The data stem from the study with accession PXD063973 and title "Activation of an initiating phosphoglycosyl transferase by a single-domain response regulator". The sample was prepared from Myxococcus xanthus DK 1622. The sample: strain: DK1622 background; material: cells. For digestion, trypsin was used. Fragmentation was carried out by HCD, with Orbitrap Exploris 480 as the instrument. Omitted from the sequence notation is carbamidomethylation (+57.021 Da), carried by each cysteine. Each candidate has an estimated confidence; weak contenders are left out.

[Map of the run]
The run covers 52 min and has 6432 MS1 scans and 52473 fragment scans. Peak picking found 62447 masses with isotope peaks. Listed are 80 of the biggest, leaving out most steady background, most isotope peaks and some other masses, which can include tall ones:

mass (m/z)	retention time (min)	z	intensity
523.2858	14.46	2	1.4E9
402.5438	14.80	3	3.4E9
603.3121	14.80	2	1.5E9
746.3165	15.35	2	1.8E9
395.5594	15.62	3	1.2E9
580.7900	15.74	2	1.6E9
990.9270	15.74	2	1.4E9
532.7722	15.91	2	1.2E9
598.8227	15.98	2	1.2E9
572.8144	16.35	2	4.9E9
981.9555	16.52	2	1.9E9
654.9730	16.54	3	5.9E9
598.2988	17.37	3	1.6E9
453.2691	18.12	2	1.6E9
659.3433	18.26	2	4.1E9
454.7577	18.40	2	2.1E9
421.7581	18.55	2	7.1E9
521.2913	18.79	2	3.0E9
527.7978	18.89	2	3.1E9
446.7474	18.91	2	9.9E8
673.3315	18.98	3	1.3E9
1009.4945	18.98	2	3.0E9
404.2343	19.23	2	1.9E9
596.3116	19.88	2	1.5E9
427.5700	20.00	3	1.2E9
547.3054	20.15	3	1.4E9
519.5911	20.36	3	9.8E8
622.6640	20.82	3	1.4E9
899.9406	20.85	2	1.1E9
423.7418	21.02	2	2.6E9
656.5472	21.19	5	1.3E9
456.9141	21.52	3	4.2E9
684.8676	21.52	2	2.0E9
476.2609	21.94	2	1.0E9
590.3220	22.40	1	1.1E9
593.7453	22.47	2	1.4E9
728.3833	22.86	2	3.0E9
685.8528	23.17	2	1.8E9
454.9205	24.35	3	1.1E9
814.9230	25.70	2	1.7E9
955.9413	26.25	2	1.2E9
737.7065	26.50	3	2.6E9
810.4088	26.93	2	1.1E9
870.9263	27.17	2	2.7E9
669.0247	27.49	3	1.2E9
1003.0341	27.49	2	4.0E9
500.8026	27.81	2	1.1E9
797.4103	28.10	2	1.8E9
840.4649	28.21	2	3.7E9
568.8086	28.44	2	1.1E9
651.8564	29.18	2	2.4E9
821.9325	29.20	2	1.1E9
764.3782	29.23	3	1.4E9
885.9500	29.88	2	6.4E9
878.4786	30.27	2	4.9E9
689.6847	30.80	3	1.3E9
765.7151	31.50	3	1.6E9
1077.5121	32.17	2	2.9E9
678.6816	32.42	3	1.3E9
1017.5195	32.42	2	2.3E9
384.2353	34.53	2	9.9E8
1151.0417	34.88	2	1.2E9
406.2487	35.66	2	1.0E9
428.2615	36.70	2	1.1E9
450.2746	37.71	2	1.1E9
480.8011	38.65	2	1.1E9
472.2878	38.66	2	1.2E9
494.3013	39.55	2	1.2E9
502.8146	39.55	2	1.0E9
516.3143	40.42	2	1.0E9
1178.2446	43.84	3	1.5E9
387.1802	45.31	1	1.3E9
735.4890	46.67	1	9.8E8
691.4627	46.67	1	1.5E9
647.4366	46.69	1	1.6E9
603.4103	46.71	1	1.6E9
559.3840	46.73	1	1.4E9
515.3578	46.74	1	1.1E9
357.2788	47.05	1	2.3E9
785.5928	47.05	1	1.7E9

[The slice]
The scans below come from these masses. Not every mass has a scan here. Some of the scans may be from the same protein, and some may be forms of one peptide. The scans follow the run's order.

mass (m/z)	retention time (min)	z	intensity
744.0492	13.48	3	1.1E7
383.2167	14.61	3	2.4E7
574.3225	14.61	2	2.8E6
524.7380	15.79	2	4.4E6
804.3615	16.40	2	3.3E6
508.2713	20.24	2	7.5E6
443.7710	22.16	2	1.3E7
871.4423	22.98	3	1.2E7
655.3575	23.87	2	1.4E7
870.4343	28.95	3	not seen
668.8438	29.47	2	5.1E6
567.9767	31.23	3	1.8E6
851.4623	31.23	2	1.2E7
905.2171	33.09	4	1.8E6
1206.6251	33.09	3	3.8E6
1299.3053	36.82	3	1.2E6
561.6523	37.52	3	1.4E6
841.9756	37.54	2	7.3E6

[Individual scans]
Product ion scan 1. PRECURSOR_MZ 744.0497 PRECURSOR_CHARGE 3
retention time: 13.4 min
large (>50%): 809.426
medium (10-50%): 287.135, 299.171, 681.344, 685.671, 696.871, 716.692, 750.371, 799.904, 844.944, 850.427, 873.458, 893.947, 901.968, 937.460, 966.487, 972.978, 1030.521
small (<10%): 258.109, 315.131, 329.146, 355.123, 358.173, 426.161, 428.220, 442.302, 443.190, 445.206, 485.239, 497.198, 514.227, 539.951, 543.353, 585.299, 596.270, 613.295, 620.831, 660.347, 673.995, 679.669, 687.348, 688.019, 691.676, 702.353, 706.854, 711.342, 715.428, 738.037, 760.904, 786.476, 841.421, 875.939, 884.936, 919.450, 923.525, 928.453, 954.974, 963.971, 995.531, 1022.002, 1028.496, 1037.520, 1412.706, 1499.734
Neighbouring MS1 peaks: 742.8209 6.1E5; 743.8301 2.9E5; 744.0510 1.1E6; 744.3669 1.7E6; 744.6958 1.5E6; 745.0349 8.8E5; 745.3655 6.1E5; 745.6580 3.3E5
Fragment annotation: {"y8": 702.353, "y11": 995.531, "y15^2": 696.871, "y16^2": 760.904, "y17^2": 809.426, "y18^2": 844.944, "y19^2": 873.458, "y20^2": 901.968, "y21^2": 966.487, "y22^2": 1030.521, "y22^3": 687.348, "b3": 299.171, "b4": 428.220, "b5": 485.239, "b7": 613.295, "y22-NH3^2": 1022.002, "b7-NH3": 596.270, "b15-NH3": 1412.706, "b15-NH3^2": 706.854, "a7": 585.299, "precursor-H2O^3": 738.037, "int. QE": 258.109, "int. GGAT": 287.135, "int. QEG": 315.131}
Proposed peptides:
1) AVQEGGAPQPSGRPPVGGATGPSR	90%
From: S1 RNA binding domain protein (MXAN_1391, Q1DCH5)

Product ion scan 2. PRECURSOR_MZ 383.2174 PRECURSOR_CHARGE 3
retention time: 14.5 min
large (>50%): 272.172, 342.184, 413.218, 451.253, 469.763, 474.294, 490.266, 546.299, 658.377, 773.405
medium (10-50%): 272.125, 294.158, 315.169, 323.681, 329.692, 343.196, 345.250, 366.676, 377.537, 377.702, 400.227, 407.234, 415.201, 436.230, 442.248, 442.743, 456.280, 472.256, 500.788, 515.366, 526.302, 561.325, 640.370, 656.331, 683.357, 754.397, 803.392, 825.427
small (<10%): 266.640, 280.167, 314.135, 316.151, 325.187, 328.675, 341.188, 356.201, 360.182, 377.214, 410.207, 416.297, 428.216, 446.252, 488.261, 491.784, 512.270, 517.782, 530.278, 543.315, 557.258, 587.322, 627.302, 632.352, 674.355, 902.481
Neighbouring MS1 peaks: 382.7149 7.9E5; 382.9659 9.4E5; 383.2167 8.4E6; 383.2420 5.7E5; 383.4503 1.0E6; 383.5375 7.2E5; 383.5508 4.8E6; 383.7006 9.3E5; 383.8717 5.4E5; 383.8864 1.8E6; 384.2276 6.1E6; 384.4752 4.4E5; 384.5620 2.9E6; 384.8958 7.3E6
Fragment annotation: {"y3": 345.250, "y4": 474.294, "y5": 561.325, "y6": 658.377, "y6^2": 329.692, "y7": 773.405, "y8^2": 451.253, "y9^2": 500.788, "b4": 490.266, "b5": 587.322, "b6": 674.355, "b7": 803.392, "y4-H2O": 456.280, "y5-H2O": 543.315, "y6-H2O": 640.370, "y8-H2O^2": 442.248, "y8-NH3^2": 442.743, "y9-H2O^2": 491.784, "b4-H2O": 472.256, "b6-H2O^2": 328.675, "precursor-H2O^3": 377.214, "precursor-NH3^3": 377.537, "int. PSE": 314.135, "int. SEV": 316.151, "int. VKD": 343.196, "int. KDPS": 428.216, "int. PSEVV": 512.270}
Proposed peptides:
1) FVKDPSEVVK	99%
From: S1 RNA binding domain protein (MXAN_1391, Q1DCH5)

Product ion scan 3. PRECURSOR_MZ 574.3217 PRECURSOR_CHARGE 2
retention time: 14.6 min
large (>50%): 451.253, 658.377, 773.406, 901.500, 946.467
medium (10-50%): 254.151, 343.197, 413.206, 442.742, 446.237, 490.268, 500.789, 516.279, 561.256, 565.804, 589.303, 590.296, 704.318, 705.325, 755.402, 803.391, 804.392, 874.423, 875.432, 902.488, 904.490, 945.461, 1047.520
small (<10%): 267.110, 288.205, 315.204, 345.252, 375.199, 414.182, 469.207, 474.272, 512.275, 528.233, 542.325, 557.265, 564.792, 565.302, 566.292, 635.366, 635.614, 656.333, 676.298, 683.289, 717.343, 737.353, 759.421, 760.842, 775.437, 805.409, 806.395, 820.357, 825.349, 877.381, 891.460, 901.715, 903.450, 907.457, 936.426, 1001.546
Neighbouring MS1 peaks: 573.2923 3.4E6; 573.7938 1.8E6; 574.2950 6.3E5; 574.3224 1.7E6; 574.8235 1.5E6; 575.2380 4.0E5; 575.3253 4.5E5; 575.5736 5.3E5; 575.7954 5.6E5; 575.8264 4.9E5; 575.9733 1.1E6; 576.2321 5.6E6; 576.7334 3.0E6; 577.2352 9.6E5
Same neutral mass as scan 2, in a different charge state and at about the same time. The peaks in common include that scan's b4, b7, y3, y6, y7, y8^2 and y9^2.
Fragment annotation: {"y3": 345.252, "y6": 658.377, "y7": 773.406, "y8": 901.500, "y8^2": 451.253, "y9^2": 500.789, "b4": 490.268, "b7": 803.391, "b9": 1001.546, "y7-H2O": 755.402, "y8-NH3^2": 442.742, "b6-H2O": 656.333, "precursor-NH3^2": 565.804, "int. PSEV": 413.206, "int. PSEVV": 512.275}
Proposed peptides:
1) FVKDPSEVVK	99%
From: S1 RNA binding domain protein (MXAN_1391, Q1DCH5)
Probable second peptide in the scan: VTAAVDDVEAR, charge 2, m/z 573.29; its peaks: b4 343.197, y3 375.199, y4 474.272, y6 704.318, y8 874.423, y9 945.461

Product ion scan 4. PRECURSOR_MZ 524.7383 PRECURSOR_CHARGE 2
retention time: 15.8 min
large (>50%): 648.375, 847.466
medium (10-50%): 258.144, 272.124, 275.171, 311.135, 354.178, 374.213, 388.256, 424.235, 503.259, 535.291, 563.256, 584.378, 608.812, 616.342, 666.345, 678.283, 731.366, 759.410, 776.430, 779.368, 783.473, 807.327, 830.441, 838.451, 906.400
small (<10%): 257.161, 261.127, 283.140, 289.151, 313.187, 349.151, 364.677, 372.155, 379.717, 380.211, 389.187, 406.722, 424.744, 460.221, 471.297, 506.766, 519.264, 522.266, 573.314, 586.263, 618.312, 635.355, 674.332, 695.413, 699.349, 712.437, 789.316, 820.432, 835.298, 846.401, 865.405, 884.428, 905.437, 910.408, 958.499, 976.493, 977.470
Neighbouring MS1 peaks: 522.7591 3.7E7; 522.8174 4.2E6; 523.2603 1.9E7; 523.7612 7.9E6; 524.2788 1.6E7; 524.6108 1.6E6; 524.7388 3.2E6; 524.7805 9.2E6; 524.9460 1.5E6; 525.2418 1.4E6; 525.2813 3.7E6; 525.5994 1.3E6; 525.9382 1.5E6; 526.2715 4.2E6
Fragment annotation: {"y4": 563.256, "y5": 678.283, "y6": 807.327, "y7": 906.400, "y6-H2O": 789.316}
Proposed peptides:
1) AAVEDSWDR	90%
From: S1 RNA binding domain protein (MXAN_1391, Q1DCH5)
Probable second peptide in the scan: AEAQLM(ox)LQK, charge 2, m/z 524.28; its peaks: b3 272.124, y2 275.171, y3 388.256, y4 535.291, y5 648.375, y6 776.430, y7 847.466

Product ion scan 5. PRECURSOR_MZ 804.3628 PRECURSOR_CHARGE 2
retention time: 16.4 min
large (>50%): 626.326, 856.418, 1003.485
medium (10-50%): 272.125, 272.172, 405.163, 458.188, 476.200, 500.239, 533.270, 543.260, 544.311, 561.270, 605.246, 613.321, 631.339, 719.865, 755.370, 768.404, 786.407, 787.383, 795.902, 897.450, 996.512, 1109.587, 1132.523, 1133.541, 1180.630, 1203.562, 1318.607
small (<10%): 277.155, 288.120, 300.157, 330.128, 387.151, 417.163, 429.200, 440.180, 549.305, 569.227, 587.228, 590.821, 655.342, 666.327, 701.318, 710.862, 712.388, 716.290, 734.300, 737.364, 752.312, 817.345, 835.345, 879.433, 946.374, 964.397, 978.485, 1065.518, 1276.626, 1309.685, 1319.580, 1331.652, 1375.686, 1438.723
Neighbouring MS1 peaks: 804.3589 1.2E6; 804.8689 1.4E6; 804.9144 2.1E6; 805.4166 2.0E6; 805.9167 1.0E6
Fragment annotation: {"y2": 272.172, "y5": 626.326, "y6": 755.370, "y7": 856.418, "y8": 1003.485, "y9": 1132.523, "y10": 1203.562, "y11": 1318.607, "b4": 405.163, "b5": 476.200, "b6": 605.246, "b7": 752.312, "y6-H2O": 737.364, "y12-H2O^2": 701.318, "b3-H2O": 272.125, "b4-H2O": 387.151, "b5-H2O": 458.188, "b6-H2O": 587.228, "b7-H2O": 734.300, "b8-H2O": 835.345, "b9-H2O": 964.397, "int. TDA": 288.120, "int. TDAE": 417.163}
Proposed peptides:
1) STTDAEFTEPEQPR	99%
From: MttA/Hcf106 family domain protein (MXAN_5811, Q1D075)

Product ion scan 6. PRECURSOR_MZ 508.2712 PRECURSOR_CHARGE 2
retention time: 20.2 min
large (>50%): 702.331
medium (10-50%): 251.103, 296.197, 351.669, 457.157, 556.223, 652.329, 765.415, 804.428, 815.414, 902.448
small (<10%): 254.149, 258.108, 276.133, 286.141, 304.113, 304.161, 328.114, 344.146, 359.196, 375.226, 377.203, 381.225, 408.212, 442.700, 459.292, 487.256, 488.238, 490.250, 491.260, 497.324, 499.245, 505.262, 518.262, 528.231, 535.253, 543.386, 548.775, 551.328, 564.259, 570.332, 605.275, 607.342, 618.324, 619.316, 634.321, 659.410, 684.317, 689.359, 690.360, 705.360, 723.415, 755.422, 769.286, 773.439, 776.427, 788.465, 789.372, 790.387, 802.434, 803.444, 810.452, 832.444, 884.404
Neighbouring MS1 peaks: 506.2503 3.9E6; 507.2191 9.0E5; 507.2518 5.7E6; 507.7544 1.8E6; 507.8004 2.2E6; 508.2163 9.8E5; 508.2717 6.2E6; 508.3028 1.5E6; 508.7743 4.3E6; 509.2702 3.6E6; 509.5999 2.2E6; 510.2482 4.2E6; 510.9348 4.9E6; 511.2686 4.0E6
Fragment annotation: {"y3": 375.226, "y4": 490.250, "y5": 605.275, "y6": 702.331, "y6^2": 351.669, "y7": 815.414, "y7^2": 408.212, "y8": 902.448, "y6-H2O": 684.317, "b3-H2O": 296.197, "int. PDD": 328.114, "int. DEV": 344.146, "int. PDDE": 457.157, "int. PDDEV": 556.223}
Proposed peptides:
1) LSLPDDEVK	95%
From: S1 RNA binding domain protein (MXAN_1391, Q1DCH5)
Probable second peptide in the scan: SYLFQETK, charge 2, m/z 508.26; its peaks: b2 251.103, y3 377.203, y4 505.262, y5 652.329, y6 765.415

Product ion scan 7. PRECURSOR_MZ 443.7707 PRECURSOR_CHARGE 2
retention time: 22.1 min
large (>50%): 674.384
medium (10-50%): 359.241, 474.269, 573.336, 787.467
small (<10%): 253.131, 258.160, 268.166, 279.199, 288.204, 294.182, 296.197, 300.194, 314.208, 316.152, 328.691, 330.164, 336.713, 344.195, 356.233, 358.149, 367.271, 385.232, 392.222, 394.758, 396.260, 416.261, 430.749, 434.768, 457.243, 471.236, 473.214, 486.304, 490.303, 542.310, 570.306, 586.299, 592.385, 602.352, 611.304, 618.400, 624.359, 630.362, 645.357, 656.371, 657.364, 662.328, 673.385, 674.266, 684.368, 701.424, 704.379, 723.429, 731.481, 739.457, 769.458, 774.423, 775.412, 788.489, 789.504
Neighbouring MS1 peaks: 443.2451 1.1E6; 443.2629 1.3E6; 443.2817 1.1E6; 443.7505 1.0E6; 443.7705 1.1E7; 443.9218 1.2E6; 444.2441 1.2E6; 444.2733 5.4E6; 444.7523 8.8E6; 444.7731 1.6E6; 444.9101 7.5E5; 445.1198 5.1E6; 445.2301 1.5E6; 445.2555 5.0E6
Fragment annotation: {"y3": 359.241, "y4": 474.269, "y5": 573.336, "y6": 674.384, "y7": 787.467, "b3": 314.208, "y4-NH3": 457.243, "y6-H2O": 656.371, "y6-H2O^2": 328.691, "y7-H2O": 769.458, "y7-H2O^2": 385.232, "b3-H2O": 296.197, "precursor-H2O^2": 434.768, "int. TVD": 316.152}
Proposed peptides:
1) VLTVDLAR	99%
From: S1 RNA binding domain protein (MXAN_1391, Q1DCH5)

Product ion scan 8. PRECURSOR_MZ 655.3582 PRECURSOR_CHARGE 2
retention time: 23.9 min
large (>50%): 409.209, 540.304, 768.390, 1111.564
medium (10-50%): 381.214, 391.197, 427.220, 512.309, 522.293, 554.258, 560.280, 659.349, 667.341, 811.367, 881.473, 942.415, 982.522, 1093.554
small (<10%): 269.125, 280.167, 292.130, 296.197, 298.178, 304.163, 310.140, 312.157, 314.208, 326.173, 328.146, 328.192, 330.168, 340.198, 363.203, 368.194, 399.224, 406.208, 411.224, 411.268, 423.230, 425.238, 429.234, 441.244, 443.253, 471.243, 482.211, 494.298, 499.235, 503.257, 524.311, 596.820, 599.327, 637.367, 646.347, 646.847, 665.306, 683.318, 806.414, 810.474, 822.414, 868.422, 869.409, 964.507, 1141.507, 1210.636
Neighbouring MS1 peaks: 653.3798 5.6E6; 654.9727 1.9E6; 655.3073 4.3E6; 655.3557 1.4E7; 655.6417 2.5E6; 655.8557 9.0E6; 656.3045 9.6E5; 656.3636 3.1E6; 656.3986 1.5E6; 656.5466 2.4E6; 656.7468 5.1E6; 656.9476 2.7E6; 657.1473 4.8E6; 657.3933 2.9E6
Fragment annotation: {"y2": 304.163, "y3": 391.197, "y4": 554.258, "y5": 667.341, "y6": 768.390, "y7": 881.473, "y7^2": 441.244, "y8": 982.522, "y9": 1111.564, "y10": 1210.636, "b4": 429.234, "y8-H2O": 964.507, "y9-H2O": 1093.554, "y10-H2O^2": 596.820, "b4-H2O": 411.224, "b5-H2O": 524.311, "precursor-H2O^2": 646.347, "precursor-NH3^2": 646.847, "int. VET-H2O": 312.157, "int. VET": 330.168, "int. VETL": 443.253}
Proposed peptides:
1) VVETLTLYSER	90%
From: S1 RNA binding domain protein (MXAN_1391, Q1DCH5)
Probable second peptide in the scan: NAHSATTWSGQYVGGAEAR, charge 3, m/z 654.97; its peaks: y5 503.257, y6 560.280, y7 659.349, y8 822.414, b11 1141.507

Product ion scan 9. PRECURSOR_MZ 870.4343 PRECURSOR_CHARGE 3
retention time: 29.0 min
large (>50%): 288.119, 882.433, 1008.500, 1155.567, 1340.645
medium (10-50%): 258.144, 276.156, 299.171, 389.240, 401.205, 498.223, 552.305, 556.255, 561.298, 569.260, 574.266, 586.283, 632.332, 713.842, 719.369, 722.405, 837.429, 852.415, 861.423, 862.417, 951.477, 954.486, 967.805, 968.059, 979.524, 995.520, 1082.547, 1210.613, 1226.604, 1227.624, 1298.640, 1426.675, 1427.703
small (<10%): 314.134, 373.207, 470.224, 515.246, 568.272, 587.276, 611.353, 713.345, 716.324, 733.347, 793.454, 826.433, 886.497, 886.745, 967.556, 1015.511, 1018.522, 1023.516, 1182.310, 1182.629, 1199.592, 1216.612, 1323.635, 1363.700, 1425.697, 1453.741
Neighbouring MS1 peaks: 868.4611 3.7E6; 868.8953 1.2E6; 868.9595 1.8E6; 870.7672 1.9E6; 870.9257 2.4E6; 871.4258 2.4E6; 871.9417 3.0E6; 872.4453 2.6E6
Fragment annotation: {"y5": 561.298, "y6": 632.332, "y7": 719.369, "y8": 882.433, "y9": 995.520, "y10": 1082.547, "y12": 1210.613, "y20^2": 1018.522, "b6": 574.266, "y17-NH3^2": 862.417, "b6-H2O": 556.255, "b9-NH3": 852.415, "int. ASE": 288.119, "int. VSVS": 373.207}
Proposed peptides:
1) GMGSQIPVVSVSEQGASIYSASEVAR	80%
2) AMGSQVPVVSVSEQGASIYSASEVAR	5%
The evidence is split between these peptides.

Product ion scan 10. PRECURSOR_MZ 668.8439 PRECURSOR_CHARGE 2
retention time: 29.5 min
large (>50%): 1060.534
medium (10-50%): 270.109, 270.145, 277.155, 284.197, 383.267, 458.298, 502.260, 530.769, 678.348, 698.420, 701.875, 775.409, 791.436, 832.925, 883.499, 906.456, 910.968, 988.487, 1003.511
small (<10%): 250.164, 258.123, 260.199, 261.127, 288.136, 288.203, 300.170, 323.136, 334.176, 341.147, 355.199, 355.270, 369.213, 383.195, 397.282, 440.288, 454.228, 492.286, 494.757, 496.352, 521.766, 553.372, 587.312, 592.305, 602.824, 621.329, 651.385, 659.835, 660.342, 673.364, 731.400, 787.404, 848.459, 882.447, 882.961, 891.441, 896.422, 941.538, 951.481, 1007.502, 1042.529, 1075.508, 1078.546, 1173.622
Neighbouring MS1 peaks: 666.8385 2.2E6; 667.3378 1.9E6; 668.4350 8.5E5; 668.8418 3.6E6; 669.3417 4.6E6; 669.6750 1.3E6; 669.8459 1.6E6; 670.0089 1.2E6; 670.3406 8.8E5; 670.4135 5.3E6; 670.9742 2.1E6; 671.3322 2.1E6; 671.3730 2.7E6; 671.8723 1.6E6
Fragment annotation: {"y2": 260.199, "y4": 492.286, "y5": 621.329, "y6": 678.348, "y7": 791.436, "y8": 906.456, "y9": 1003.511, "y9^2": 502.260, "y10": 1060.534, "y10^2": 530.769, "y11": 1173.622, "y11^2": 587.312, "b2": 277.155, "b3": 334.176, "y10-H2O": 1042.529, "y10-H2O^2": 521.766, "precursor-H2O^2": 659.835, "int. GPD": 270.109, "int. LGPD": 383.195}
Proposed peptides:
1) YLGPDLGEMTLK	99%
From: S1 RNA binding domain protein (MXAN_1391, Q1DCH5)

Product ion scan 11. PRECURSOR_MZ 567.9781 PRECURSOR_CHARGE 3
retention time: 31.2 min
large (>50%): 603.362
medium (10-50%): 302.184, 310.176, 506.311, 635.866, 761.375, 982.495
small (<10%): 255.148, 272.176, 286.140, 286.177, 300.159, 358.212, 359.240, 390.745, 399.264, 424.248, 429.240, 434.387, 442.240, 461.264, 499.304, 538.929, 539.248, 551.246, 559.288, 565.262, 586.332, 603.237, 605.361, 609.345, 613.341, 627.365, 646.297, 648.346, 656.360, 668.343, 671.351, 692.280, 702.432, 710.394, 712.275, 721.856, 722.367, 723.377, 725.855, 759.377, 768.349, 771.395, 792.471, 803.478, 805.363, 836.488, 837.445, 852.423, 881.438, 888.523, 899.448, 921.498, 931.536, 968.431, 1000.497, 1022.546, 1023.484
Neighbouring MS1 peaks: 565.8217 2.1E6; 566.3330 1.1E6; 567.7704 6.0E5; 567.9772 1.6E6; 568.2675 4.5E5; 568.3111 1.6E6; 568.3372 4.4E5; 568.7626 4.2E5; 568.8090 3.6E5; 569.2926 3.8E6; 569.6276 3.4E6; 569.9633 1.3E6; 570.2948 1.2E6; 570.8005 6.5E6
Fragment annotation: {"y3": 359.240, "y4": 506.311, "y5": 603.362, "y5^2": 302.184, "y6": 702.432, "y7": 803.478, "y9": 931.536, "b3": 286.177, "b4": 399.264, "b6": 656.360, "b7": 771.395, "b9": 899.448, "b10": 1000.497, "y5-NH3": 586.332, "b9-H2O": 881.438, "b10-H2O": 982.495, "int. PFI": 358.212}
Proposed peptides:
1) TLALQEDGATVPFIAR	99%
From: S1 RNA binding domain protein (MXAN_1391, Q1DCH5)

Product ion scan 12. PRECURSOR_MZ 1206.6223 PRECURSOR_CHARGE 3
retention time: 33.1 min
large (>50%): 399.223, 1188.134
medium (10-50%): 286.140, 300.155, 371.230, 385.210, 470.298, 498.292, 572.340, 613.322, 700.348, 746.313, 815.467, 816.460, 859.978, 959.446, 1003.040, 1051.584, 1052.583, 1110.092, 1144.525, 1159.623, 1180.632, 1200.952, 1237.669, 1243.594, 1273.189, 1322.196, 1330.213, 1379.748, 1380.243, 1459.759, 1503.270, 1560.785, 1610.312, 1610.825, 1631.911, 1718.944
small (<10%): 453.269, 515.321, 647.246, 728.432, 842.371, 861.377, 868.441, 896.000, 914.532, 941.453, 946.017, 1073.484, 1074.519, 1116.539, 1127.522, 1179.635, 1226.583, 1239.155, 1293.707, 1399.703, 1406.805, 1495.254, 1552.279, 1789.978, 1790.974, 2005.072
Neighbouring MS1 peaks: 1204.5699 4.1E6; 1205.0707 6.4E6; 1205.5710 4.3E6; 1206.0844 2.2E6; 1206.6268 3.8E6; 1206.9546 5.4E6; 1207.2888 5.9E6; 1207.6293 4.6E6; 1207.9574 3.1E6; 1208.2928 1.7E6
Fragment annotation: {"y5": 515.321, "y6": 572.340, "y8": 728.432, "y9": 815.467, "y10": 914.532, "y11": 1051.584, "y12": 1180.632, "y13": 1293.707, "y14": 1406.805, "y16": 1631.911, "y16^2": 816.460, "y17": 1718.944, "y17^2": 859.978, "y18": 1789.978, "y19^2": 946.017, "y20": 2005.072, "y20^2": 1003.040, "y21^2": 1052.583, "y22^2": 1110.092, "y23^2": 1159.623, "y24^2": 1188.134, "y25^2": 1237.669, "y26^2": 1273.189, "y27^2": 1330.213, "y28^2": 1379.748, "y29^2": 1459.759, "y30^2": 1503.270, "y31^2": 1560.785, "y32^2": 1610.312, "b3": 300.155, "b4": 399.223, "b5": 498.292, "b6": 613.322, "b7": 700.348, "b9": 959.446, "b10": 1073.484, "b11": 1144.525, "b12": 1243.594, "b14": 1399.703, "b31^2": 1552.279, "y24-NH3^2": 1179.635, "b8-H2O": 842.371, "b9-H2O": 941.453, "b12-NH3": 1226.583, "a4": 371.230, "a5": 470.298, "a11": 1116.539, "precursor-NH3^3": 1200.952, "int. GEV": 286.140, "int. GEVV": 385.210, "y28^2 iso1": 1380.243, "y32^2 iso1": 1610.825, "y18 iso1": 1790.974}
Proposed peptides:
1) LGEVVDSCVNAVGVDVNTASPQLLEHVSGVGPSLAK	99%
From: S1 RNA binding domain protein (MXAN_1391, Q1DCH5)

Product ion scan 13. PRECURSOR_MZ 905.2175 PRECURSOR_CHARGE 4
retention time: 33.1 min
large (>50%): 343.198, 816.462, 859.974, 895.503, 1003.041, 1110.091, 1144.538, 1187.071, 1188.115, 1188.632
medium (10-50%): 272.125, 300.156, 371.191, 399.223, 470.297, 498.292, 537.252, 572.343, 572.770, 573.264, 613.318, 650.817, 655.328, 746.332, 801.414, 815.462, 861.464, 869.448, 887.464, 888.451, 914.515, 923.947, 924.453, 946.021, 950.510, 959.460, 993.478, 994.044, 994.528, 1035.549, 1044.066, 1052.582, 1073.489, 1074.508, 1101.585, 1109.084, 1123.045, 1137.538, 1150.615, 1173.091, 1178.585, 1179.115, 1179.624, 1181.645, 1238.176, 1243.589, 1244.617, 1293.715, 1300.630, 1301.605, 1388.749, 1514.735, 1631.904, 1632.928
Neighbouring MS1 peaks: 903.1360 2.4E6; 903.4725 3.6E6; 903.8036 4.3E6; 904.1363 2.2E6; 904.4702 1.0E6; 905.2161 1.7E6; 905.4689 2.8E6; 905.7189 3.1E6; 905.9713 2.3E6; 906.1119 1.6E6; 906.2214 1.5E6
Same neutral mass as scan 12, at another charge and at about the same time. Recurring here: that scan's y16, y16^2, y17^2, y19^2, y20^2, y21^2, y22^2 and y24^2.
Fragment annotation: {"y6": 572.343, "y9": 815.462, "y10": 914.515, "y13": 1293.715, "y16": 1631.904, "y16^2": 816.462, "y17^2": 859.974, "y18^2": 895.503, "y19^2": 946.021, "y20^2": 1003.041, "y21^2": 1052.582, "y22^2": 1110.091, "y24^2": 1188.115, "b3": 300.156, "b4": 399.223, "b5": 498.292, "b6": 613.318, "b9": 959.460, "b10": 1073.489, "b11": 1144.538, "b12": 1243.589, "b13": 1300.630, "b15": 1514.735, "y20-H2O^2": 994.044, "y20-NH3^2": 994.528, "y21-NH3^2": 1044.066, "y22-NH3^2": 1101.585, "y23-H2O^2": 1150.615, "y24-H2O^2": 1179.115, "y24-NH3^2": 1179.624, "a5": 470.297, "int. GVD": 272.125, "int. VSGV": 343.198, "int. VGVD": 371.191}
Proposed peptides:
1) LGEVVDSCVNAVGVDVNTASPQLLEHVSGVGPSLAK	99%
From: S1 RNA binding domain protein (MXAN_1391, Q1DCH5)

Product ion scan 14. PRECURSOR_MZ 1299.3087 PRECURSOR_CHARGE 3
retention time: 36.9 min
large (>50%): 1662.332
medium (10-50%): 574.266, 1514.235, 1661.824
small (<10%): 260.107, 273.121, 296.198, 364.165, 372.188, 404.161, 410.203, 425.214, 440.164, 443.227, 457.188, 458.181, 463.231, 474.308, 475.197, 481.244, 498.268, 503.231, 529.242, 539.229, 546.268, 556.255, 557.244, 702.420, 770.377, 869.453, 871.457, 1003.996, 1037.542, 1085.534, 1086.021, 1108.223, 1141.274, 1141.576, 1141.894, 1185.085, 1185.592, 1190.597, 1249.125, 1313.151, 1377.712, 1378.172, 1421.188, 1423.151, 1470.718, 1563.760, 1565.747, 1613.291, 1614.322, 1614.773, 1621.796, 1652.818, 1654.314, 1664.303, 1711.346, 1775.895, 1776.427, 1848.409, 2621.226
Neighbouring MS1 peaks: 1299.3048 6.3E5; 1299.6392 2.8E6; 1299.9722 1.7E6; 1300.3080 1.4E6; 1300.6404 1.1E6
Fragment annotation: {"y4": 474.308, "y6": 702.420, "y10": 1190.597, "y20^2": 1141.576, "y21^2": 1185.085, "y23^2": 1249.125, "y24^2": 1313.151, "y26^2": 1421.188, "y27^2": 1470.718, "y28^2": 1514.235, "y29^2": 1563.760, "y30^2": 1613.291, "y31^2": 1661.824, "y32^2": 1711.346, "b3": 260.107, "b5": 475.197, "b6": 574.266, "b8": 770.377, "b9": 869.453, "b17": 1614.773, "b32^2": 1654.314, "y31-H2O^2": 1652.818, "b5-H2O": 457.188, "b6-H2O": 556.255, "b6-NH3": 557.244, "b11-H2O": 1037.542, "a6": 546.268, "int. GSQ": 273.121, "int. VPV": 296.198, "int. GSQV": 372.188, "int. MGSQ": 404.161, "y21^2 iso1": 1185.592, "y31^2 iso1": 1662.332}
Proposed peptides:
1) AMGSQVPVVSVSEQGASIYSASEVARDEFPDLDVSLR	90%
From: S1 RNA binding domain protein (MXAN_1391, Q1DCH5)

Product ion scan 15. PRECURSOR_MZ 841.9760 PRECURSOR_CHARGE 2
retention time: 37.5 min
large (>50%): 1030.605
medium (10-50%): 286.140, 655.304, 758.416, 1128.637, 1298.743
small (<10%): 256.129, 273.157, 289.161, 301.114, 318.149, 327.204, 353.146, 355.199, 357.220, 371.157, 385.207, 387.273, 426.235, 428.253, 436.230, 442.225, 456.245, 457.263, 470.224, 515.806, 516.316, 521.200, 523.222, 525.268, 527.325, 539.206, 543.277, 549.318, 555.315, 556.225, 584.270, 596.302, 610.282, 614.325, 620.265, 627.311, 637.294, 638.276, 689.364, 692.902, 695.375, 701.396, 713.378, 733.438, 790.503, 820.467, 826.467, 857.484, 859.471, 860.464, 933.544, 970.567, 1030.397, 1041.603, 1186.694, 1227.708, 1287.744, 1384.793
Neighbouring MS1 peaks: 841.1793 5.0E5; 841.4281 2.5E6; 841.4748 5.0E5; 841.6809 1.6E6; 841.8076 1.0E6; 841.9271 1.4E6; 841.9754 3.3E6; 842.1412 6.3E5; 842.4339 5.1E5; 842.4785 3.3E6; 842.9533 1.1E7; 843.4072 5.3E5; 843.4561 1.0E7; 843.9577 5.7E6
Fragment annotation: {"y3": 387.273, "y4": 516.316, "y6": 701.396, "y7": 758.416, "y8": 857.484, "y9": 970.567, "y10": 1041.603, "y11": 1128.637, "y12": 1227.708, "y13": 1298.743, "b3": 286.140, "b4": 385.207, "b5": 456.245, "b6": 555.315, "b8": 713.378, "b9": 826.467, "b8-H2O": 695.375, "a5": 428.253, "int. GVAV": 327.204}
Proposed peptides:
1) DLGVAVSALVGNAELVR	99%
From: S1 RNA binding domain protein (MXAN_1391, Q1DCH5)
Probable second peptide in the scan: ANDPTGVPISALIFGGR, charge 2, m/z 842.95; its peaks: y3 289.161, b3 301.114, y4 436.230, y5 549.318, b7 655.304, y7 733.438, y8 820.467, y10 1030.605, y12 1186.694, y13 1287.744, y14 1384.793

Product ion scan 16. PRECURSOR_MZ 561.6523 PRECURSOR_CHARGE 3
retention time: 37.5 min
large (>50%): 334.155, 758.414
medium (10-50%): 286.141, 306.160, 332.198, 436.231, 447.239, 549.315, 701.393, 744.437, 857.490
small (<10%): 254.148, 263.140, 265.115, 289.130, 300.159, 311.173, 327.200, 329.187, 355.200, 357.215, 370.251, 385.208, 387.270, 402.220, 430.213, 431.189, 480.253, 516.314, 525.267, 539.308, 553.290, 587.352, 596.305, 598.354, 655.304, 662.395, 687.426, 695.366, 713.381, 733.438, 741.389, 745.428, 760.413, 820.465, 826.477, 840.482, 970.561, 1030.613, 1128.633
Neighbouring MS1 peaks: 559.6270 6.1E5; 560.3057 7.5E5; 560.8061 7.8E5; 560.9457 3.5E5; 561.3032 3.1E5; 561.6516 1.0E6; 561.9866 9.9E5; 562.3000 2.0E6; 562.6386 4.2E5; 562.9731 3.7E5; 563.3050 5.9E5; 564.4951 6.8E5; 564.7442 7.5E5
Same neutral mass as scan 15, in a different charge state and at about the same time. The peaks in common include scan 15's b9, y3, y4, y6, y7, y8, y9 and y11.
Fragment annotation: {"y3": 387.270, "y4": 516.314, "y5": 587.352, "y6": 701.393, "y7": 758.414, "y8": 857.490, "y9": 970.561, "y11": 1128.633, "b3": 286.141, "b4": 385.208, "b8": 713.381, "b9": 826.477, "y3-NH3": 370.251, "y7-NH3": 741.389, "b8-H2O": 695.366, "a4": 357.215, "int. GVAV": 327.200}
Proposed peptides:
1) DLGVAVSALVGNAELVR	99%
From: S1 RNA binding domain protein (MXAN_1391, Q1DCH5)
Probable second peptide in the scan: ANDPTGVPISALIFGGR, charge 3, m/z 562.31; its peaks: y4 436.231, y5 549.315, b7 655.304, y6 662.395, y7 733.438, y8 820.465

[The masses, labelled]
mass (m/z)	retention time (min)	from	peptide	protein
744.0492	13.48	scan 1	AVQEGGAPQPSGRPPVGGATGPSR	S1 RNA binding domain protein (Q1DCH5)
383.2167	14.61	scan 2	FVKDPSEVVK	S1 RNA binding domain protein (Q1DCH5)
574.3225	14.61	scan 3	FVKDPSEVVK	S1 RNA binding domain protein (Q1DCH5)
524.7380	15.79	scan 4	AAVEDSWDR	S1 RNA binding domain protein (Q1DCH5)
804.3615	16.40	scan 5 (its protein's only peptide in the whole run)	STTDAEFTEPEQPR	MttA/Hcf106 family domain protein (Q1D075) (rests on one peptide)
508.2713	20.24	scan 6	LSLPDDEVK	S1 RNA binding domain protein (Q1DCH5)
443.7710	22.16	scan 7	VLTVDLAR	S1 RNA binding domain protein (Q1DCH5)
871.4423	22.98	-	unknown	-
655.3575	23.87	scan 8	VVETLTLYSER	S1 RNA binding domain protein (Q1DCH5)
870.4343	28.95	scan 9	GMGSQIPVVSVSEQGASIYSASEVAR (uncertain)	-
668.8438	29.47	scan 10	YLGPDLGEMTLK	S1 RNA binding domain protein (Q1DCH5)
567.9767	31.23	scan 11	TLALQEDGATVPFIAR	S1 RNA binding domain protein (Q1DCH5)
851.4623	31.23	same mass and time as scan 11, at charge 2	TLALQEDGATVPFIAR	S1 RNA binding domain protein (Q1DCH5)
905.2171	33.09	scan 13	LGEVVDSCVNAVGVDVNTASPQLLEHVSGVGPSLAK	S1 RNA binding domain protein (Q1DCH5)
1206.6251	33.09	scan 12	LGEVVDSCVNAVGVDVNTASPQLLEHVSGVGPSLAK	S1 RNA binding domain protein (Q1DCH5)
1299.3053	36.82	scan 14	AMGSQVPVVSVSEQGASIYSASEVARDEFPDLDVSLR	S1 RNA binding domain protein (Q1DCH5)
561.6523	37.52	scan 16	DLGVAVSALVGNAELVR	S1 RNA binding domain protein (Q1DCH5)
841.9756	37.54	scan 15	DLGVAVSALVGNAELVR	S1 RNA binding domain protein (Q1DCH5)

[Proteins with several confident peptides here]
- Scans 1, 2, 3, 4, 6, 7, 8, 10, 11, 12, 13, 14, 15 and 16: 11 peptides of S1 RNA binding domain protein (MXAN_1391, Q1DCH5). These scans cover residues 22-37, 240-248, 269-277, 343-353, 398-434, 476-511, 574-590, 597-608, 679-688, 697-704 and 713-736 of its 783 residues.